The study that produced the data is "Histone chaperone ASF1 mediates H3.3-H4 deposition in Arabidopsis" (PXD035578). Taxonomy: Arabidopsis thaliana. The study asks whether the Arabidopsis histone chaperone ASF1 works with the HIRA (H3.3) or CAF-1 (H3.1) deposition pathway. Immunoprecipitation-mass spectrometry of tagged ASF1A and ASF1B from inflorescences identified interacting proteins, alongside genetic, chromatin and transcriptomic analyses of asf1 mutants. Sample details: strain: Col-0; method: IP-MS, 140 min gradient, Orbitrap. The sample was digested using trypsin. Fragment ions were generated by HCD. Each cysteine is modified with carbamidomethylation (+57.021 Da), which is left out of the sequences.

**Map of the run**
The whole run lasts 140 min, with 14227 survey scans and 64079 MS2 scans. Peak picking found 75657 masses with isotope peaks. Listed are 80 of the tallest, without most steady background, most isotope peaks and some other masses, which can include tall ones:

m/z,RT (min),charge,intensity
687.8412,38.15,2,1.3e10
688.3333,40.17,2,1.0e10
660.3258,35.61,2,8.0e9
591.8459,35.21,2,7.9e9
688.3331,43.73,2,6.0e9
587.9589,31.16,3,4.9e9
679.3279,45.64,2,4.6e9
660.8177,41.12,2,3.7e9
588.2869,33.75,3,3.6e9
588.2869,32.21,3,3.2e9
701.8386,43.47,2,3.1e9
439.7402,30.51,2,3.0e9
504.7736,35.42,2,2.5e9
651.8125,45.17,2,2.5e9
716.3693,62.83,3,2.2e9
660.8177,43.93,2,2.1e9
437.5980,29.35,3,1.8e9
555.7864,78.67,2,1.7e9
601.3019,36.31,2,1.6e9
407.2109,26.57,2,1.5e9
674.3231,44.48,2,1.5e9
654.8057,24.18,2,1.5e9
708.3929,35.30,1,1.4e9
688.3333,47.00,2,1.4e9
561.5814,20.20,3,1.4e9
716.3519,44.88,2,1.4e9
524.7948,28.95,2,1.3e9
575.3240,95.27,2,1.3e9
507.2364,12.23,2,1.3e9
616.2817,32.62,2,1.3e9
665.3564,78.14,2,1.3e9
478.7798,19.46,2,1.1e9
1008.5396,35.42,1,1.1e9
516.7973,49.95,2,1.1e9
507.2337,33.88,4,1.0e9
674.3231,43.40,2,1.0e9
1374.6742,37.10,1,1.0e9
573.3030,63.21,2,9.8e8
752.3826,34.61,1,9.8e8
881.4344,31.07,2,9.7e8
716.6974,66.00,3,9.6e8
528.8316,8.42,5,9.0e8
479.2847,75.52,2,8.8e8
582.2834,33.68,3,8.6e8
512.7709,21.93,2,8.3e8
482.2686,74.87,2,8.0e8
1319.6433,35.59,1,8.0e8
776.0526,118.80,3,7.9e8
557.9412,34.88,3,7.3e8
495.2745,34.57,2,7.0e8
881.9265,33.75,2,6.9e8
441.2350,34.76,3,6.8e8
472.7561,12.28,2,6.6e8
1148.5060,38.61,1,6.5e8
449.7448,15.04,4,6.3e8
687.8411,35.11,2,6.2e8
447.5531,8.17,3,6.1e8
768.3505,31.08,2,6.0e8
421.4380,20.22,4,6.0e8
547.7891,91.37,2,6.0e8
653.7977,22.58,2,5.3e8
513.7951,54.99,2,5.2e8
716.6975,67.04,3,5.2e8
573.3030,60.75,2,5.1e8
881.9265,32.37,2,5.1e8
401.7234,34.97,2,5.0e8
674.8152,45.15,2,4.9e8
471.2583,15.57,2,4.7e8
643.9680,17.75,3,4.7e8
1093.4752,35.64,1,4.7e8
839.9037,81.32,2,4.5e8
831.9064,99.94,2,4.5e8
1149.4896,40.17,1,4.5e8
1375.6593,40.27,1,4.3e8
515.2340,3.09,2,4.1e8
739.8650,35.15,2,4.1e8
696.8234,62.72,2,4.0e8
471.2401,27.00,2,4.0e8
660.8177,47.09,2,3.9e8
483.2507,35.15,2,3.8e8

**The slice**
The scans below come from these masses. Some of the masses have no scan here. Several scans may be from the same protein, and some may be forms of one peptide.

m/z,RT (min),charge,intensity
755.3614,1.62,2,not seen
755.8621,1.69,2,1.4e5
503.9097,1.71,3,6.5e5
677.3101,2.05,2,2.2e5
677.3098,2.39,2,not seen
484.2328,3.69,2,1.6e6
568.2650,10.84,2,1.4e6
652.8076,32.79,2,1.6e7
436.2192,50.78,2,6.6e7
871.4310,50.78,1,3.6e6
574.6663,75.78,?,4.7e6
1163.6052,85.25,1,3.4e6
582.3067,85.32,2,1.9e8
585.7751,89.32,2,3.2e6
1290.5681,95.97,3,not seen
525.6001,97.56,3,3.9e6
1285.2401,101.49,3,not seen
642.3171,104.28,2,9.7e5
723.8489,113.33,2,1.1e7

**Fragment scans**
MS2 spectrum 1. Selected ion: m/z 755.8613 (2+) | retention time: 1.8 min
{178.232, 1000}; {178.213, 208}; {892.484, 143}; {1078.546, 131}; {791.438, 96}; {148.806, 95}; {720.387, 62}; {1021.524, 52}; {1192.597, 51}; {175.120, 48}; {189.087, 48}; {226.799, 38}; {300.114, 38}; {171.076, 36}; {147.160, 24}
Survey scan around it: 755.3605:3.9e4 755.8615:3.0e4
Peaks accounted for: 175.120 is y1 +R, 791.438 is y7, 892.484 is y8 +T, 1021.524 is y9 +E, 1078.546 is y10 +G, 1192.597 is y11 +N, 189.087 is b2 +ST, 171.076 is b2-H2O, 300.114 is b3-H2O
Putative IDs:
1. STENGETATQTSKR as its M+1 isotope | confident
Source protein: PWWP domain-containing protein 3 (PDP3, Q9FNE4)

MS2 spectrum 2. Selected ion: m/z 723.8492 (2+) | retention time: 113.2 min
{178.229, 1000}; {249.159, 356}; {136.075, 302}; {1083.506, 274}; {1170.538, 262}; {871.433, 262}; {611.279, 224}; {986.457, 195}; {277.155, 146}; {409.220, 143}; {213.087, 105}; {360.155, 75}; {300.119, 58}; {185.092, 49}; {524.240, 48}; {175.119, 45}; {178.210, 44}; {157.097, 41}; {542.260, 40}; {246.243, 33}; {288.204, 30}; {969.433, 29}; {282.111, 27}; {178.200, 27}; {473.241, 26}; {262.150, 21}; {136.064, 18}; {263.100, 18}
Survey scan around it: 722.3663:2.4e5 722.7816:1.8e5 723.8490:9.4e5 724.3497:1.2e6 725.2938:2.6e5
Peaks accounted for: 175.119 is y1 +R, 262.150 is y2 +S, 409.220 is y3 +F, 524.240 is y4 +D, 611.279 is y5 +S, 871.433 is y7 +FL, 986.457 is y8 +D, 1083.506 is y9 +P, 542.260 is y9 2+, 1170.538 is y10 +S, 277.155 is b2 +YL, 969.433 is y8-NH3, 249.159 is a2, 157.097 is int(SP-CO), 185.092 is int(SP), 213.087 is int(PD), 263.100 is int(DF), 282.111 is int(SPD-H2O), 300.119 is int(SPD), 360.155 is int(PDF), 473.241 is int(PDFL), 136.075 is imm. Y
Putative IDs:
1. YLSPDFLSDFSR | confident
Source protein: PWWP domain-containing protein 3 (PDP3, Q9FNE4)

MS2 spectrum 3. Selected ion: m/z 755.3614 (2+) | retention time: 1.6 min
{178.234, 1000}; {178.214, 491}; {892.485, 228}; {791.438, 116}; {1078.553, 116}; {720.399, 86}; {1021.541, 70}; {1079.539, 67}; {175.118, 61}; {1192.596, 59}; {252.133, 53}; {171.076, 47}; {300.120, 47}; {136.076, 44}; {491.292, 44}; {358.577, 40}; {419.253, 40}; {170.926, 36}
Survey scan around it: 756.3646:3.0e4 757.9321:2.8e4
Peaks accounted for: 175.118 is y1 +R, 491.292 is y4 +TSK, 720.399 is y6 +TQ, 791.438 is y7 +A, 892.485 is y8 +T, 1021.541 is y9 +E, 1078.553 is y10 +G, 1192.596 is y11 +N, 171.076 is b2-H2O, 300.120 is b3-H2O
Putative IDs:
1. STENGETATQTSKR | confident
Source protein: PWWP domain-containing protein 3 (PDP3, Q9FNE4)

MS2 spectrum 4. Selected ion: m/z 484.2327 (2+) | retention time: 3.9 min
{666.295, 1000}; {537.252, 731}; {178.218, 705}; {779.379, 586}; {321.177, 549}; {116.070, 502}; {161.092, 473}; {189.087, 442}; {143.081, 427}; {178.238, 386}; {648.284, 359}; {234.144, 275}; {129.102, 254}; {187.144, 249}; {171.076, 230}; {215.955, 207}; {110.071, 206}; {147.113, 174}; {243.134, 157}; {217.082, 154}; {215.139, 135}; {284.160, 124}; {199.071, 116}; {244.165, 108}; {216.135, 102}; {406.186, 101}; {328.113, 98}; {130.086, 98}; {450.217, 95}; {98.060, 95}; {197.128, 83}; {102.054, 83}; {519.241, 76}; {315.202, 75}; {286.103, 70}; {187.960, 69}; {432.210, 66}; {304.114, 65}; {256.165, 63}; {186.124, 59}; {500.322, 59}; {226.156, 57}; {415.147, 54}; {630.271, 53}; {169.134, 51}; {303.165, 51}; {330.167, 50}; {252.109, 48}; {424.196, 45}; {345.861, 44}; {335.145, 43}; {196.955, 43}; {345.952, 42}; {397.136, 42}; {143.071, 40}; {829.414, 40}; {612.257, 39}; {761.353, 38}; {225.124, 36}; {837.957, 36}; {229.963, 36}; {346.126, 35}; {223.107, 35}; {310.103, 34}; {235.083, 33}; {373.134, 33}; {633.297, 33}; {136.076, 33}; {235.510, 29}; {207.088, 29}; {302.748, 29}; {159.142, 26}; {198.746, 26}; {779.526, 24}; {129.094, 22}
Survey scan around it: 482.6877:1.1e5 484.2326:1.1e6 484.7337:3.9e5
Peaks accounted for: 147.113 is y1 +K, 234.144 is y2 +S, 321.177 is y3 +S, 450.217 is y4 +E, 537.252 is y5 +S, 666.295 is y6 +E, 779.379 is y7 +I, 189.087 is b2 +ST, 129.102 is y1-H2O, 130.086 is y1-NH3, 216.135 is y2-H2O, 303.165 is y3-H2O, 432.210 is y4-H2O, 519.241 is y5-H2O, 648.284 is y6-H2O, 171.076 is b2-H2O, 284.160 is b3-H2O, 161.092 is a2, 187.144 is int(TI-CO), 197.128 is int(TI-H2O), 199.071 is int(ES-H2O), 215.139 is int(TI), 217.082 is int(ES), 225.124 is int(IE-H2O), 243.134 is int(IE), 286.103 is int(SES-H2O), 304.114 is int(SES), 328.113 is int(ESE-H2O), 330.167 is int(IES), 346.126 is int(ESE), 102.054 is imm. E
Putative IDs:
1. STIESESSK | confident
Source protein: PWWP domain-containing protein 3 (PDP3, Q9FNE4)

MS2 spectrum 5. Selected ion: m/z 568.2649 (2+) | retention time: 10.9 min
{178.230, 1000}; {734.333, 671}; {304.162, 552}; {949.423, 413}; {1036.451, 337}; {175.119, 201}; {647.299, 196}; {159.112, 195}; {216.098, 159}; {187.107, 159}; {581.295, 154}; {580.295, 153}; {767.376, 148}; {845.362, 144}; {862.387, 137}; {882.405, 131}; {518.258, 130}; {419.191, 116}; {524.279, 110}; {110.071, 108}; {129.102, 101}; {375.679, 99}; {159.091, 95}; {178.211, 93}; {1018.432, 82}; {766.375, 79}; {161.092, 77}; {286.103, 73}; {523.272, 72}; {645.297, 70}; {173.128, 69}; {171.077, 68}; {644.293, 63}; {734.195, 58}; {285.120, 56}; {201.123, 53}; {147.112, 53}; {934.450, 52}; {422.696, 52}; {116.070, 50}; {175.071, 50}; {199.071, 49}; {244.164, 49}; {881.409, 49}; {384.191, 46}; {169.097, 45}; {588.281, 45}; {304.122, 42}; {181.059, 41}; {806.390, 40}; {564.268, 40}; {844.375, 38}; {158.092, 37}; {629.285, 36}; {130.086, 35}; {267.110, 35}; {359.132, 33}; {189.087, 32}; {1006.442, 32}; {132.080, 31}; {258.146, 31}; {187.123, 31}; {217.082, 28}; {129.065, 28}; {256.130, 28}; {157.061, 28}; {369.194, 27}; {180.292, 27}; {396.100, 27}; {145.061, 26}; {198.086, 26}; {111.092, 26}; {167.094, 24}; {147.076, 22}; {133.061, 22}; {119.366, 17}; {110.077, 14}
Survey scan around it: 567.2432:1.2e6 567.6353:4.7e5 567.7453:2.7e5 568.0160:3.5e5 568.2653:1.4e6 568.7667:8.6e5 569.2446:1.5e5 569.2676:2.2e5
Peaks accounted for: 175.119 is y1 +R, 304.162 is y2 +E, 419.191 is y3 +D, 518.258 is y4 +V, 647.299 is y5 +Q(deam), 734.333 is y6 +S, 862.387 is y7 +Q, 949.423 is y8 +S, 1036.451 is y9 +S, 187.107 is b2 +VS, 158.092 is y1-NH3, 629.285 is y5-H2O, 844.375 is y7-H2O, 845.362 is y7-NH3, 422.696 is y7-H2O 2+, 1018.432 is y9-H2O, 169.097 is b2-H2O, 256.130 is b3-H2O, 384.191 is b4-H2O, 159.112 is a2, 147.076 is int(SS-CO), 157.061 is int(SS-H2O), 175.071 is int(SS), 189.087 is int(SQ(deam)-CO), 198.086 is int(SQ-H2O), 199.071 is int(SQ(deam)-H2O), 216.098 is int(SQ), 217.082 is int(SQ(deam))
Putative IDs:
1. VSSQSQ(deam)VDER | confident
Source protein: PWWP domain-containing protein 3 (PDP3, Q9FNE4)

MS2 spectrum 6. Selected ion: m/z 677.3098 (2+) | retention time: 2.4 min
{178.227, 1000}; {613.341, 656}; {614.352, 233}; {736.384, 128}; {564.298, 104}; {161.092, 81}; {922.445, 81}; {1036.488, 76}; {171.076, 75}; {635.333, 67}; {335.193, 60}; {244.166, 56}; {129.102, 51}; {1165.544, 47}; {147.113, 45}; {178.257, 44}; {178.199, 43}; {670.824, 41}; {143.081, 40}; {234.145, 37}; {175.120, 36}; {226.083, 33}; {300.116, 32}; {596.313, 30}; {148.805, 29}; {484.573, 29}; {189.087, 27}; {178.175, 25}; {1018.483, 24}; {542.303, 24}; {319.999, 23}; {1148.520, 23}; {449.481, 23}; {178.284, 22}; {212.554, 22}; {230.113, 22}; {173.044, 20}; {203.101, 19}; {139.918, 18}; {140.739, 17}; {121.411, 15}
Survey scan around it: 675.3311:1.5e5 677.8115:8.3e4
Against scan 3, this peptide measures about 156.10 Da lighter. Shifted by that mass: scan 3's y4 to 335.193 (y3 here), y6 to 564.298 (y5 here), y7 to 635.333 (y6 here), y8 to 736.384 (y7 here), y10 to 922.445 (y9 here).
Peaks accounted for: 147.113 is y1 +K, 234.145 is y2 +S, 335.193 is y3 +T, 564.298 is y5 +TQ, 635.333 is y6 +A, 736.384 is y7 +T, 922.445 is y9 +GE, 1036.488 is y10 +N, 189.087 is b2 +ST, 129.102 is y1-H2O, 1018.483 is y10-H2O, 171.076 is b2-H2O, 300.116 is b3-H2O, 161.092 is a2
Putative IDs:
1. STENGETATQTSK | confident
Source protein: PWWP domain-containing protein 3 (PDP3, Q9FNE4)

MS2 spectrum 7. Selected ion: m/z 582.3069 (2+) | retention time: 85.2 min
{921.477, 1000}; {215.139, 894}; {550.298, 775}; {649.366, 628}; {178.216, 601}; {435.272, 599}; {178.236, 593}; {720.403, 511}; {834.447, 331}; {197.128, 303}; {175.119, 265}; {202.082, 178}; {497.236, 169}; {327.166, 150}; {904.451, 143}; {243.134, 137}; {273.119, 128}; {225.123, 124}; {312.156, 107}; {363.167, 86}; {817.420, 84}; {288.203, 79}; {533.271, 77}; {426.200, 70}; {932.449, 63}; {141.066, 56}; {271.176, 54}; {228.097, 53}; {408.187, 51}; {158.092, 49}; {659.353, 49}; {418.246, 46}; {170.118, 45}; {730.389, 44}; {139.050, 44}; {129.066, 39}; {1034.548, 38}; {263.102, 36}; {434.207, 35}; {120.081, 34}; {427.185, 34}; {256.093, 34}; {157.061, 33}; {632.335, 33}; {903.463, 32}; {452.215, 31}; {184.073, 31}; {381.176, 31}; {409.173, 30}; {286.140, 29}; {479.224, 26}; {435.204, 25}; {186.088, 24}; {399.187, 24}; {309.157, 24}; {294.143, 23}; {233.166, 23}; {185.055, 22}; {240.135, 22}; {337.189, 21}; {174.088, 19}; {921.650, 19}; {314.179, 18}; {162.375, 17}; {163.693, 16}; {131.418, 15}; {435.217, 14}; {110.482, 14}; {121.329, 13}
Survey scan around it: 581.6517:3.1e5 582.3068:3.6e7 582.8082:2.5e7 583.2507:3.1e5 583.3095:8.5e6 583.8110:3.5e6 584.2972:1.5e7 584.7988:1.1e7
Peaks accounted for: 175.119 is y1 +R, 288.203 is y2 +L, 435.272 is y3 +F, 550.298 is y4 +D, 649.366 is y5 +V, 720.403 is y6 +A, 834.447 is y7 +N, 921.477 is y8 +S, 243.134 is b2 +EL, 158.092 is y1-NH3, 271.176 is y2-NH3, 418.246 is y3-NH3, 533.271 is y4-NH3, 632.335 is y5-NH3, 817.420 is y7-NH3, 903.463 is y8-H2O, 904.451 is y8-NH3, 225.123 is b2-H2O, 312.156 is b3-H2O, 426.200 is b4-H2O, 427.185 is b4-NH3, 497.236 is b5-H2O, 215.139 is a2, 174.088 is int(SN-CO), 184.073 is int(SN-H2O), 186.088 is int(NA), 202.082 is int(SN), 263.102 is int(DF), 273.119 is int(SNA), 286.140 is int(AVD), 120.081 is imm. F
Putative IDs:
1. ELSNAVDFLR | confident
Source protein: PWWP domain-containing protein 3 (PDP3, Q9FNE4)

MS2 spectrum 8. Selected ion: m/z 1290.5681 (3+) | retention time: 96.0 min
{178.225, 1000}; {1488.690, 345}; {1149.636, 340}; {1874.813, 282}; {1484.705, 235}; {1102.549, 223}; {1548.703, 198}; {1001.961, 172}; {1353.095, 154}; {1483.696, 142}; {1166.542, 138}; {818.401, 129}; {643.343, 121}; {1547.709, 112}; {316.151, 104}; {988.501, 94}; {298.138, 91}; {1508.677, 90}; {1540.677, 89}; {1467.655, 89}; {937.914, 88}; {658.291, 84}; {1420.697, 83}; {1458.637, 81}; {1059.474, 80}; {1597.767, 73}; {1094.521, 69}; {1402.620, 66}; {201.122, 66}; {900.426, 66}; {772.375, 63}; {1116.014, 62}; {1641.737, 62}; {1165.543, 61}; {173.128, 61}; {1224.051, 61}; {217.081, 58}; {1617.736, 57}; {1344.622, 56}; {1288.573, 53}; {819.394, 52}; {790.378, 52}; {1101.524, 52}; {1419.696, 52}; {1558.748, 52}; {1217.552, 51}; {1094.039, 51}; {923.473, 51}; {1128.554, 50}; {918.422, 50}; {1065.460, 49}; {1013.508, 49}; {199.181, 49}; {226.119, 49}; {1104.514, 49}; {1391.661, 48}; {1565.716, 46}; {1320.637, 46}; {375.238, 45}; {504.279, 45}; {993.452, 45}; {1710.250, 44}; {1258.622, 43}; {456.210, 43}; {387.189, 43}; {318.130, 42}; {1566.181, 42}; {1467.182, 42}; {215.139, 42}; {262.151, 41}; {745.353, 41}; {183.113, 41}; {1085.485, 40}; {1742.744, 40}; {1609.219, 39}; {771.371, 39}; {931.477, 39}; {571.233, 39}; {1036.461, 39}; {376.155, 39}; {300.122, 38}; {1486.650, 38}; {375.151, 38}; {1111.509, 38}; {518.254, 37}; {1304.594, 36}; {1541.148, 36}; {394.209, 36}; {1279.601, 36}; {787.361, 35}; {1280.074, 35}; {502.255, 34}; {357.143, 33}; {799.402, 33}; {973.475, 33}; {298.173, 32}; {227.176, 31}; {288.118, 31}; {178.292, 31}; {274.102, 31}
Peaks accounted for: 262.151 is y2 +SR, 375.238 is y3 +L, 504.279 is y4 +E, 818.401 is y7 +GQE, 931.477 is y8 +L, 988.501 is y9 +G, 1102.549 is y10 +N, 1304.594 is y12 +SD, 1488.690 is y14 +PS, 1617.736 is y15 +E, 1874.813 is y17 +PC, 937.914 is y17 2+, 1001.961 is y18 2+ +K, 1059.474 is y19 2+ +D, 1116.014 is y20 2+ +L, 1166.542 is y21 2+ +T, 1224.051 is y22 2+ +D, 1288.573 is y23 2+ +E, 1353.095 is y24 2+ +E, 1402.620 is y25 2+ +V, 1540.677 is y27 2+ +M(ox)E, 201.122 is b2 +VT, 316.151 is b3 +D, 387.189 is b4 +A, 993.452 is y18-NH3 2+, 1280.074 is y23-NH3 2+, 1458.637 is y26-NH3 2+, 1508.677 is y27-CH4SO 2+, 183.113 is b2-H2O, 298.138 is b3-H2O, 456.210 is b5-H2O, 571.233 is b6-H2O, 173.128 is a2, 274.102 is int(DAS), 288.118 is int(TDA), 375.151 is int(TDAS), 376.155 is int(M(ox)EV)
Putative IDs:
1. VTDASDSLM(ox)EVEEDTLDKPCEPSSDNGLGQEELSR as its M+1 isotope | confident
Source protein: PWWP domain-containing protein 3 (PDP3, Q9FNE4)

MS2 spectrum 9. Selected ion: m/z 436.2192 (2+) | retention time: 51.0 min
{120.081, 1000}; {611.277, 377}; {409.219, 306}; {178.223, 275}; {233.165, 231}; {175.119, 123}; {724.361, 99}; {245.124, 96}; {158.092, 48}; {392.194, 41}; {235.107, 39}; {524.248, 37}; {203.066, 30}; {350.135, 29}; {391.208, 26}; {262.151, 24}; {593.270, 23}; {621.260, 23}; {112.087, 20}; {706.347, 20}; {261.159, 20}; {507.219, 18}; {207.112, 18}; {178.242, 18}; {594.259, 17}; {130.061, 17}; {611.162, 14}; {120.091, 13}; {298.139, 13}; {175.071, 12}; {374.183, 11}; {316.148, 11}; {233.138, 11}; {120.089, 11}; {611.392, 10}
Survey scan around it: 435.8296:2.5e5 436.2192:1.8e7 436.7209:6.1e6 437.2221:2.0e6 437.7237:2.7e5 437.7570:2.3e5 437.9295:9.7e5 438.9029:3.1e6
Against scan 2, this peptide measures about 575.26 Da lighter. The peaks in common include that scan's y1, y2, y3, y4 and y5.
Peaks accounted for: 175.119 is y1 +R, 262.151 is y2 +S, 409.219 is y3 +F, 524.248 is y4 +D, 611.277 is y5 +S, 724.361 is y6 +L, 261.159 is b2 +FL, 158.092 is y1-NH3, 245.124 is y2-NH3, 391.208 is y3-H2O, 392.194 is y3-NH3, 507.219 is y4-NH3, 593.270 is y5-H2O, 706.347 is y6-H2O, 233.165 is a2, 175.071 is int(SD-CO), 203.066 is int(SD), 207.112 is int(FS-CO), 235.107 is int(FS), 298.139 is int(LSD-H2O), 316.148 is int(LSD), 350.135 is int(SDF), 112.087 is imm. R-NH3, 120.081 is imm. F
Putative IDs:
1. FLSDFSR | confident
Source protein: PWWP domain-containing protein 3 (PDP3, Q9FNE4)

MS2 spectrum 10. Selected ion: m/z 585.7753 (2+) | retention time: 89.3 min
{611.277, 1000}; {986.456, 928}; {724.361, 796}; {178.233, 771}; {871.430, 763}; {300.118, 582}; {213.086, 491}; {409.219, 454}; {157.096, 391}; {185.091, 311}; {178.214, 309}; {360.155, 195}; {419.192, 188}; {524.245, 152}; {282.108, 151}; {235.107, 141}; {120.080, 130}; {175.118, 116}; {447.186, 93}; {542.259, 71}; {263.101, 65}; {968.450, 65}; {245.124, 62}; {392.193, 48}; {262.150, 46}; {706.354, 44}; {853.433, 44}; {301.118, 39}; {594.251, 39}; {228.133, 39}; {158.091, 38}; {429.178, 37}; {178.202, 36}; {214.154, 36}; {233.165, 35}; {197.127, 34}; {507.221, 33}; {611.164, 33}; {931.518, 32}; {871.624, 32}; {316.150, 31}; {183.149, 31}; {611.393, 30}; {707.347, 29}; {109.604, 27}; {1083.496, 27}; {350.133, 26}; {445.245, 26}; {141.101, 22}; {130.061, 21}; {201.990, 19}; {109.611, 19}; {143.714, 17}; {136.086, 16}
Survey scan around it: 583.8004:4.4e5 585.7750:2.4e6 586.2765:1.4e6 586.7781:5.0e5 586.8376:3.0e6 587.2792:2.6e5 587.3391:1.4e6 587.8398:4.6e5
Relative to scan 2, this peptide measures about 276.15 Da lighter. Shared peaks include scan 2's y1, y2, y3, y4, y5, y7, y8 and y9 2+.
Peaks accounted for: 175.118 is y1 +R, 262.150 is y2 +S, 409.219 is y3 +F, 524.245 is y4 +D, 611.277 is y5 +S, 724.361 is y6 +L, 871.430 is y7 +F, 986.456 is y8 +D, 542.259 is y9 2+ +P, 185.091 is b2 +SP, 300.118 is b3 +D, 447.186 is b4 +F, 158.091 is y1-NH3, 245.124 is y2-NH3, 392.193 is y3-NH3, 507.221 is y4-NH3, 594.251 is y5-NH3, 706.354 is y6-H2O, 968.450 is y8-H2O, 282.108 is b3-H2O, 429.178 is b4-H2O, 157.096 is a2, 419.192 is a4, 213.086 is int(PD), 235.107 is int(FS), 263.101 is int(DF), 316.150 is int(LSD), 350.133 is int(SDF), 360.155 is int(PDF), 120.080 is imm. F
Putative IDs:
1. SPDFLSDFSR | confident
Source protein: PWWP domain-containing protein 3 (PDP3, Q9FNE4)

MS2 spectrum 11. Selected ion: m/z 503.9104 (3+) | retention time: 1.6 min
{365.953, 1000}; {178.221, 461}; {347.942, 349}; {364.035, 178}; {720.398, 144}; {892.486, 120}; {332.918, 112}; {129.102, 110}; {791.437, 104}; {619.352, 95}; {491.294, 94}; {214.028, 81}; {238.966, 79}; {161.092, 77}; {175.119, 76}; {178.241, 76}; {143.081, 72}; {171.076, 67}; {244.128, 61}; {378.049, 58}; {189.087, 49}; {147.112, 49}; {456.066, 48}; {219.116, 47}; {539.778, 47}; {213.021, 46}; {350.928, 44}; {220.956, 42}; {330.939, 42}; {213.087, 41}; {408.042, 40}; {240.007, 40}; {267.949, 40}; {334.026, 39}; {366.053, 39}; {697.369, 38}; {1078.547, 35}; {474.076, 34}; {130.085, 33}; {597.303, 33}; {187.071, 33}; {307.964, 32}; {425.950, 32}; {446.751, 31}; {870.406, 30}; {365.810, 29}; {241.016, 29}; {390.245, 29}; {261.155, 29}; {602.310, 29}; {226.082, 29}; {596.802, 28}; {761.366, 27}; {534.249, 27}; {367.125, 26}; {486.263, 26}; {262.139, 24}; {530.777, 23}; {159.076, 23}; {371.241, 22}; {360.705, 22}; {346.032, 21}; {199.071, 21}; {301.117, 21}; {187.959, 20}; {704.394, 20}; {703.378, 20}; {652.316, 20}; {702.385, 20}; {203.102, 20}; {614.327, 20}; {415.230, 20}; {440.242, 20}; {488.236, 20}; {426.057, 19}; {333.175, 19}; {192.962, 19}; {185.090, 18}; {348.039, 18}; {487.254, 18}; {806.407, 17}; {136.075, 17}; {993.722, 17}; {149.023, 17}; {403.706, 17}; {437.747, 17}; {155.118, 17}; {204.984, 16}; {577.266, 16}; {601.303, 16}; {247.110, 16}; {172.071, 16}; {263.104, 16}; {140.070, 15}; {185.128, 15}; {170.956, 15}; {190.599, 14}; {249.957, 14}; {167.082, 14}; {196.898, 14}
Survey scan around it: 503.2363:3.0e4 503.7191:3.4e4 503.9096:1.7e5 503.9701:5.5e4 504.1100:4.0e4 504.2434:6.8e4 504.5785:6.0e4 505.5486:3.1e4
Same neutral mass as scan 3, in a different charge state and at about the same time. The peaks in common include that scan's y1, y4, y6, y7, y8 and y10.
Peaks accounted for: 175.119 is y1 +R, 390.245 is y3 +SK, 491.294 is y4 +T, 619.352 is y5 +Q, 720.398 is y6 +T, 360.705 is y6 2+, 791.437 is y7 +A, 892.486 is y8 +T, 446.751 is y8 2+, 1078.547 is y10 +GE, 539.778 is y10 2+, 596.802 is y11 2+ +N, 189.087 is b2 +ST, 702.385 is y6-H2O, 703.378 is y6-NH3, 437.747 is y8-H2O 2+, 530.777 is y10-H2O 2+, 652.316 is y12-H2O 2+, 171.076 is b2-H2O, 161.092 is a2, 301.117 is int(ENG), 597.303 is y11 2+ iso1
Putative IDs:
1. STENGETATQTSKR | confident
Source protein: PWWP domain-containing protein 3 (PDP3, Q9FNE4)

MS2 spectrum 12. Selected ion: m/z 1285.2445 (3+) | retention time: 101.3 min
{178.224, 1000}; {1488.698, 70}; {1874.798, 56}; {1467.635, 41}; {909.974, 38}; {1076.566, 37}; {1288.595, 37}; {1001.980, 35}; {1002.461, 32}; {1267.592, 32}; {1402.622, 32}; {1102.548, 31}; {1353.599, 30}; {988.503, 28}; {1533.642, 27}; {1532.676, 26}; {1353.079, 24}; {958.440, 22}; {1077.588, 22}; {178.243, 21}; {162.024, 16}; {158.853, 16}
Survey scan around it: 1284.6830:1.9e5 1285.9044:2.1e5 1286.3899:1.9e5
Peaks accounted for: 988.503 is y9, 1102.548 is y10 +N, 1488.698 is y14, 1874.798 is y17 +PCE, 1001.980 is y18 2+ +K, 1288.595 is y23 2+, 1353.079 is y24 2+ +E, 1402.622 is y25 2+ +V, 1532.676 is y27 2+ +ME
Putative IDs:
1. VTDASDSLMEVEEDTLDKPCEPSSDNGLGQEELSR as its M+1 isotope | probable
Source protein: PWWP domain-containing protein 3 (PDP3, Q9FNE4)

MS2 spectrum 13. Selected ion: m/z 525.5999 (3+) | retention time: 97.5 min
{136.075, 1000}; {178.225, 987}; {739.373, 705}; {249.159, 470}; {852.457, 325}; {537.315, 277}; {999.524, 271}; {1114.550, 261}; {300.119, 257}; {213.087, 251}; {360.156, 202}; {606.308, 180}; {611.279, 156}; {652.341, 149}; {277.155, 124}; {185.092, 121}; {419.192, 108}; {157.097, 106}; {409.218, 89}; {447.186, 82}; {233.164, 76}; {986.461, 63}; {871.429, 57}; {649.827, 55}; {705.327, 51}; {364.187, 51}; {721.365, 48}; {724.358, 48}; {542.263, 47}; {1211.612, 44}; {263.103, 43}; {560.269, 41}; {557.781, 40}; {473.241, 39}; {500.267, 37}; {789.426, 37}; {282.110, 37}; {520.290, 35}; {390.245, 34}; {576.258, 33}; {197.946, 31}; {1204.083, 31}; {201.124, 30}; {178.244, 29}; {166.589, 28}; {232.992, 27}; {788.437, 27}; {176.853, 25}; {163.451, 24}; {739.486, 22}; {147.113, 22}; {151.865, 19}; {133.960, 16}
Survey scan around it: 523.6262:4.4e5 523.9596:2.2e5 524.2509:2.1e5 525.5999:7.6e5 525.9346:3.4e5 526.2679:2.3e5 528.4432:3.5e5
Against scan 2, the neutral mass is about 128.09 Da heavier. Shared peaks include scan 2's b2. Shifted by that mass: scan 2's y2 to 390.245 (y3 here), y3 to 537.315 (y4 here), y4 to 652.341 (y5 here), y5 to 739.373 (y6 here), y7 to 999.524 (y8 here).
Peaks accounted for: 147.113 is y1 +K, 390.245 is y3 +SR, 537.315 is y4 +F, 652.341 is y5 +D, 739.373 is y6 +S, 852.457 is y7 +L, 999.524 is y8 +F, 500.267 is y8 2+, 1114.550 is y9 +D, 557.781 is y9 2+, 1211.612 is y10 +P, 606.308 is y10 2+, 649.827 is y11 2+ +S, 277.155 is b2 +YL, 364.187 is b3 +S, 576.258 is b5 +PD, 520.290 is y4-NH3, 721.365 is y6-H2O, 705.327 is b6-H2O, 249.159 is a2, 157.097 is int(SP-CO), 185.092 is int(SP), 201.124 is int(LS), 213.087 is int(PD), 263.103 is int(DF), 282.110 is int(SPD-H2O), 300.119 is int(SPD), 360.156 is int(PDF), 447.186 is int(SPDF), 473.241 is int(PDFL), 560.269 is int(PDFLS), 136.075 is imm. Y
Putative IDs:
1. YLSPDFLSDFSRK | confident
Source protein: PWWP domain-containing protein 3 (PDP3, Q9FNE4)

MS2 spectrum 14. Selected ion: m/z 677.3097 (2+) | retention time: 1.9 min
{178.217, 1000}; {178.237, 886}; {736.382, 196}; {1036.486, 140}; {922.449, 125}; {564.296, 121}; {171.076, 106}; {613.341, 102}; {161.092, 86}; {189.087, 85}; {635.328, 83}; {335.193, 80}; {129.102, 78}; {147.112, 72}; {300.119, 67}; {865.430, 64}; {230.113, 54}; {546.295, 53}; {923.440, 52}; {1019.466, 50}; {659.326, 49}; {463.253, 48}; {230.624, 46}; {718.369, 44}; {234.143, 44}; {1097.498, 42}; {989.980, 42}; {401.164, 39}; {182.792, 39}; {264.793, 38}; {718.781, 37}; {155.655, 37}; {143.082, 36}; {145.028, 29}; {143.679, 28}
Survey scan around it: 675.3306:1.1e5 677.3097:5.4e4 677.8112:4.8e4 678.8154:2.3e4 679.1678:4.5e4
Same precursor as scan 6 and at about the same time. Recurring here: that scan's y1, y2, y3, y5, y6, y7, y9 and y10.
Peaks accounted for: 147.112 is y1 +K, 234.143 is y2 +S, 335.193 is y3 +T, 463.253 is y4 +Q, 564.296 is y5 +T, 635.328 is y6 +A, 736.382 is y7 +T, 865.430 is y8 +E, 922.449 is y9 +G, 1036.486 is y10 +N, 189.087 is b2 +ST, 129.102 is y1-H2O, 546.295 is y5-H2O, 718.369 is y7-H2O, 1019.466 is y10-NH3, 171.076 is b2-H2O, 300.119 is b3-H2O, 161.092 is a2
Putative IDs:
1. STENGETATQTSK | confident
Source protein: PWWP domain-containing protein 3 (PDP3, Q9FNE4)

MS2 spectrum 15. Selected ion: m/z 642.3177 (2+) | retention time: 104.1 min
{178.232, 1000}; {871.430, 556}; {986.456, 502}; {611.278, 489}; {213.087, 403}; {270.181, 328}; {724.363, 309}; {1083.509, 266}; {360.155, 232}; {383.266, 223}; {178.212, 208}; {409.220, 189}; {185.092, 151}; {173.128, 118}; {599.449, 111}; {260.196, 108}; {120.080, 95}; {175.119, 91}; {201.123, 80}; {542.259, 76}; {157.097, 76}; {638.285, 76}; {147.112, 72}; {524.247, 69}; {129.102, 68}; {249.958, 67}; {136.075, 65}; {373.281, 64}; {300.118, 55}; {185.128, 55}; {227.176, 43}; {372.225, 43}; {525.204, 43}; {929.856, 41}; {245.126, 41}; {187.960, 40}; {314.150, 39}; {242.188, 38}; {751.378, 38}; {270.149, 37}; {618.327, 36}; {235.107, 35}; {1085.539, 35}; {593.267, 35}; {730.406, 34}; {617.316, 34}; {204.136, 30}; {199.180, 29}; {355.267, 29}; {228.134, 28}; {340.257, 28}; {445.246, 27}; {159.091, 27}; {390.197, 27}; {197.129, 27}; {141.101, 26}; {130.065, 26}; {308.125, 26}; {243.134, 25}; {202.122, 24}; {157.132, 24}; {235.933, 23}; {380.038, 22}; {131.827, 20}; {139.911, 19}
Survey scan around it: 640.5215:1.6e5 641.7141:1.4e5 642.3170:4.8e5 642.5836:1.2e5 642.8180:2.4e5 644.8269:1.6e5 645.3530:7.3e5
Against scan 10, the neutral mass is about 113.08 Da heavier. The peaks in common include scan 10's y1, y3, y4, y5, y6, y7, y8 and y9 2+.
Peaks accounted for: 175.119 is y1 +R, 409.220 is y3 +FS, 524.247 is y4 +D, 611.278 is y5 +S, 724.363 is y6 +L, 871.430 is y7 +F, 986.456 is y8 +D, 1083.509 is y9 +P, 542.259 is y9 2+, 201.123 is b2 +LS, 245.126 is y2-NH3, 593.267 is y5-H2O, 173.128 is a2, 270.181 is a3, 157.097 is int(SP-CO), 185.092 is int(SP), 213.087 is int(PD), 235.107 is int(FS), 300.118 is int(SPD), 360.155 is int(PDF), 120.080 is imm. F
Putative IDs:
1. LSPDFLSDFSR | confident
Source protein: PWWP domain-containing protein 3 (PDP3, Q9FNE4)

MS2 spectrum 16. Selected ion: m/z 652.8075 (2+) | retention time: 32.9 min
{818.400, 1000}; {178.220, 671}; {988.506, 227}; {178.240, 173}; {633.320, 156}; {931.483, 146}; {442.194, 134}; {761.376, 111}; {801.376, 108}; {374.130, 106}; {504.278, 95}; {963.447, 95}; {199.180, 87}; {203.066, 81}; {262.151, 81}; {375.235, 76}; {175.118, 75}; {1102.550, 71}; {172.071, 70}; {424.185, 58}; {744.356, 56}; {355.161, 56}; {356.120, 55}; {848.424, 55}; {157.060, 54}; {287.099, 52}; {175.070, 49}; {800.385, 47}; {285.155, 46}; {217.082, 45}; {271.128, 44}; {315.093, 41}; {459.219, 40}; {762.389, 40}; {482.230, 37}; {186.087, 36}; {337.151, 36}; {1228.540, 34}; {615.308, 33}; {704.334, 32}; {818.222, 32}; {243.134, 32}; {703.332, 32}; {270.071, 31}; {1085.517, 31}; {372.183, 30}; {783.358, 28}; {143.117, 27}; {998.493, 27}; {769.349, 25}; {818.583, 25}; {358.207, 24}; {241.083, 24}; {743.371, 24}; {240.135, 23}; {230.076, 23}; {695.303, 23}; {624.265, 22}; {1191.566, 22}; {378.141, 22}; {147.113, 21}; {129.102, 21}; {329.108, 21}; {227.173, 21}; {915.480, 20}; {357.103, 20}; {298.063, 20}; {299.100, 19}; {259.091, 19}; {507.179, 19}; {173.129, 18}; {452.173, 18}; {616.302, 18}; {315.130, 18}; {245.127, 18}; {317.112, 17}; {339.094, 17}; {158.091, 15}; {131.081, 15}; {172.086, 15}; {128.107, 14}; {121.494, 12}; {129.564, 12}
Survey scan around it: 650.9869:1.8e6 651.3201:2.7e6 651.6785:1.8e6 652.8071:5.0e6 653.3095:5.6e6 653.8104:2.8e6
Peaks accounted for: 175.118 is y1 +R, 262.151 is y2 +S, 375.235 is y3 +L, 504.278 is y4 +E, 633.320 is y5 +E, 761.376 is y6 +Q, 818.400 is y7 +G, 931.483 is y8 +L, 988.506 is y9 +G, 1102.550 is y10 +N, 203.066 is b2 +SD, 317.112 is b3 +N, 374.130 is b4 +G, 158.091 is y1-NH3, 245.127 is y2-NH3, 358.207 is y3-NH3, 615.308 is y5-H2O, 743.371 is y6-H2O, 744.356 is y6-NH3, 372.183 is y6-H2O 2+, 800.385 is y7-H2O, 801.376 is y7-NH3, 1085.517 is y10-NH3, 299.100 is b3-H2O, 356.120 is b4-H2O, 357.103 is b4-NH3, 175.070 is a2, 172.071 is int(NG), 186.087 is int(GQ), 230.076 is int(DN), 241.083 is int(EE-H2O), 243.134 is int(EL), 259.091 is int(EE), 285.155 is int(NGL), 287.099 is int(DNG), 315.130 is int(GQE)
Putative IDs:
1. SDNGLGQEELSR | confident
Source protein: PWWP domain-containing protein 3 (PDP3, Q9FNE4)

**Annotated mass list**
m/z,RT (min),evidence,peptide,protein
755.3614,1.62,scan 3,STENGETATQTSKR,PDP3
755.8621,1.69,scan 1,STENGETATQTSKR as its M+1 isotope,PDP3
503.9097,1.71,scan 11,STENGETATQTSKR,PDP3
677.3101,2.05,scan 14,STENGETATQTSK,PDP3
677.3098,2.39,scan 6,STENGETATQTSK,PDP3
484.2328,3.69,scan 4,STIESESSK,PDP3
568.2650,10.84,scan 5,VSSQSQ(deam)VDER,PDP3
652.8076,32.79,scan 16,SDNGLGQEELSR,PDP3
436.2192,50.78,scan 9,FLSDFSR,PDP3
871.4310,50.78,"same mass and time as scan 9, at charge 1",FLSDFSR,PDP3
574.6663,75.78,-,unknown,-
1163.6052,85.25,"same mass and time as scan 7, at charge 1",ELSNAVDFLR,PDP3
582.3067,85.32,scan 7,ELSNAVDFLR,PDP3
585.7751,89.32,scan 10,SPDFLSDFSR,PDP3
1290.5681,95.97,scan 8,VTDASDSLM(ox)EVEEDTLDKPCEPSSDNGLGQEELSR as its M+1 isotope,PDP3
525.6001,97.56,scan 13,YLSPDFLSDFSRK,PDP3
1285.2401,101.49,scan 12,VTDASDSLMEVEEDTLDKPCEPSSDNGLGQEELSR as its M+1 isotope,PDP3
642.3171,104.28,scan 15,LSPDFLSDFSR,PDP3
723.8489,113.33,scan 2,YLSPDFLSDFSR,PDP3

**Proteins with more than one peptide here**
- Scans 1, 2, 3, 4, 5, 6, 7, 8, 9, 10, 11, 12, 13, 14, 15 and 16: 12 peptides of PWWP domain-containing protein 3 (PDP3, Q9FNE4). These scans cover residues 520-533, 540-552 and 557-620 of its 1008 residues.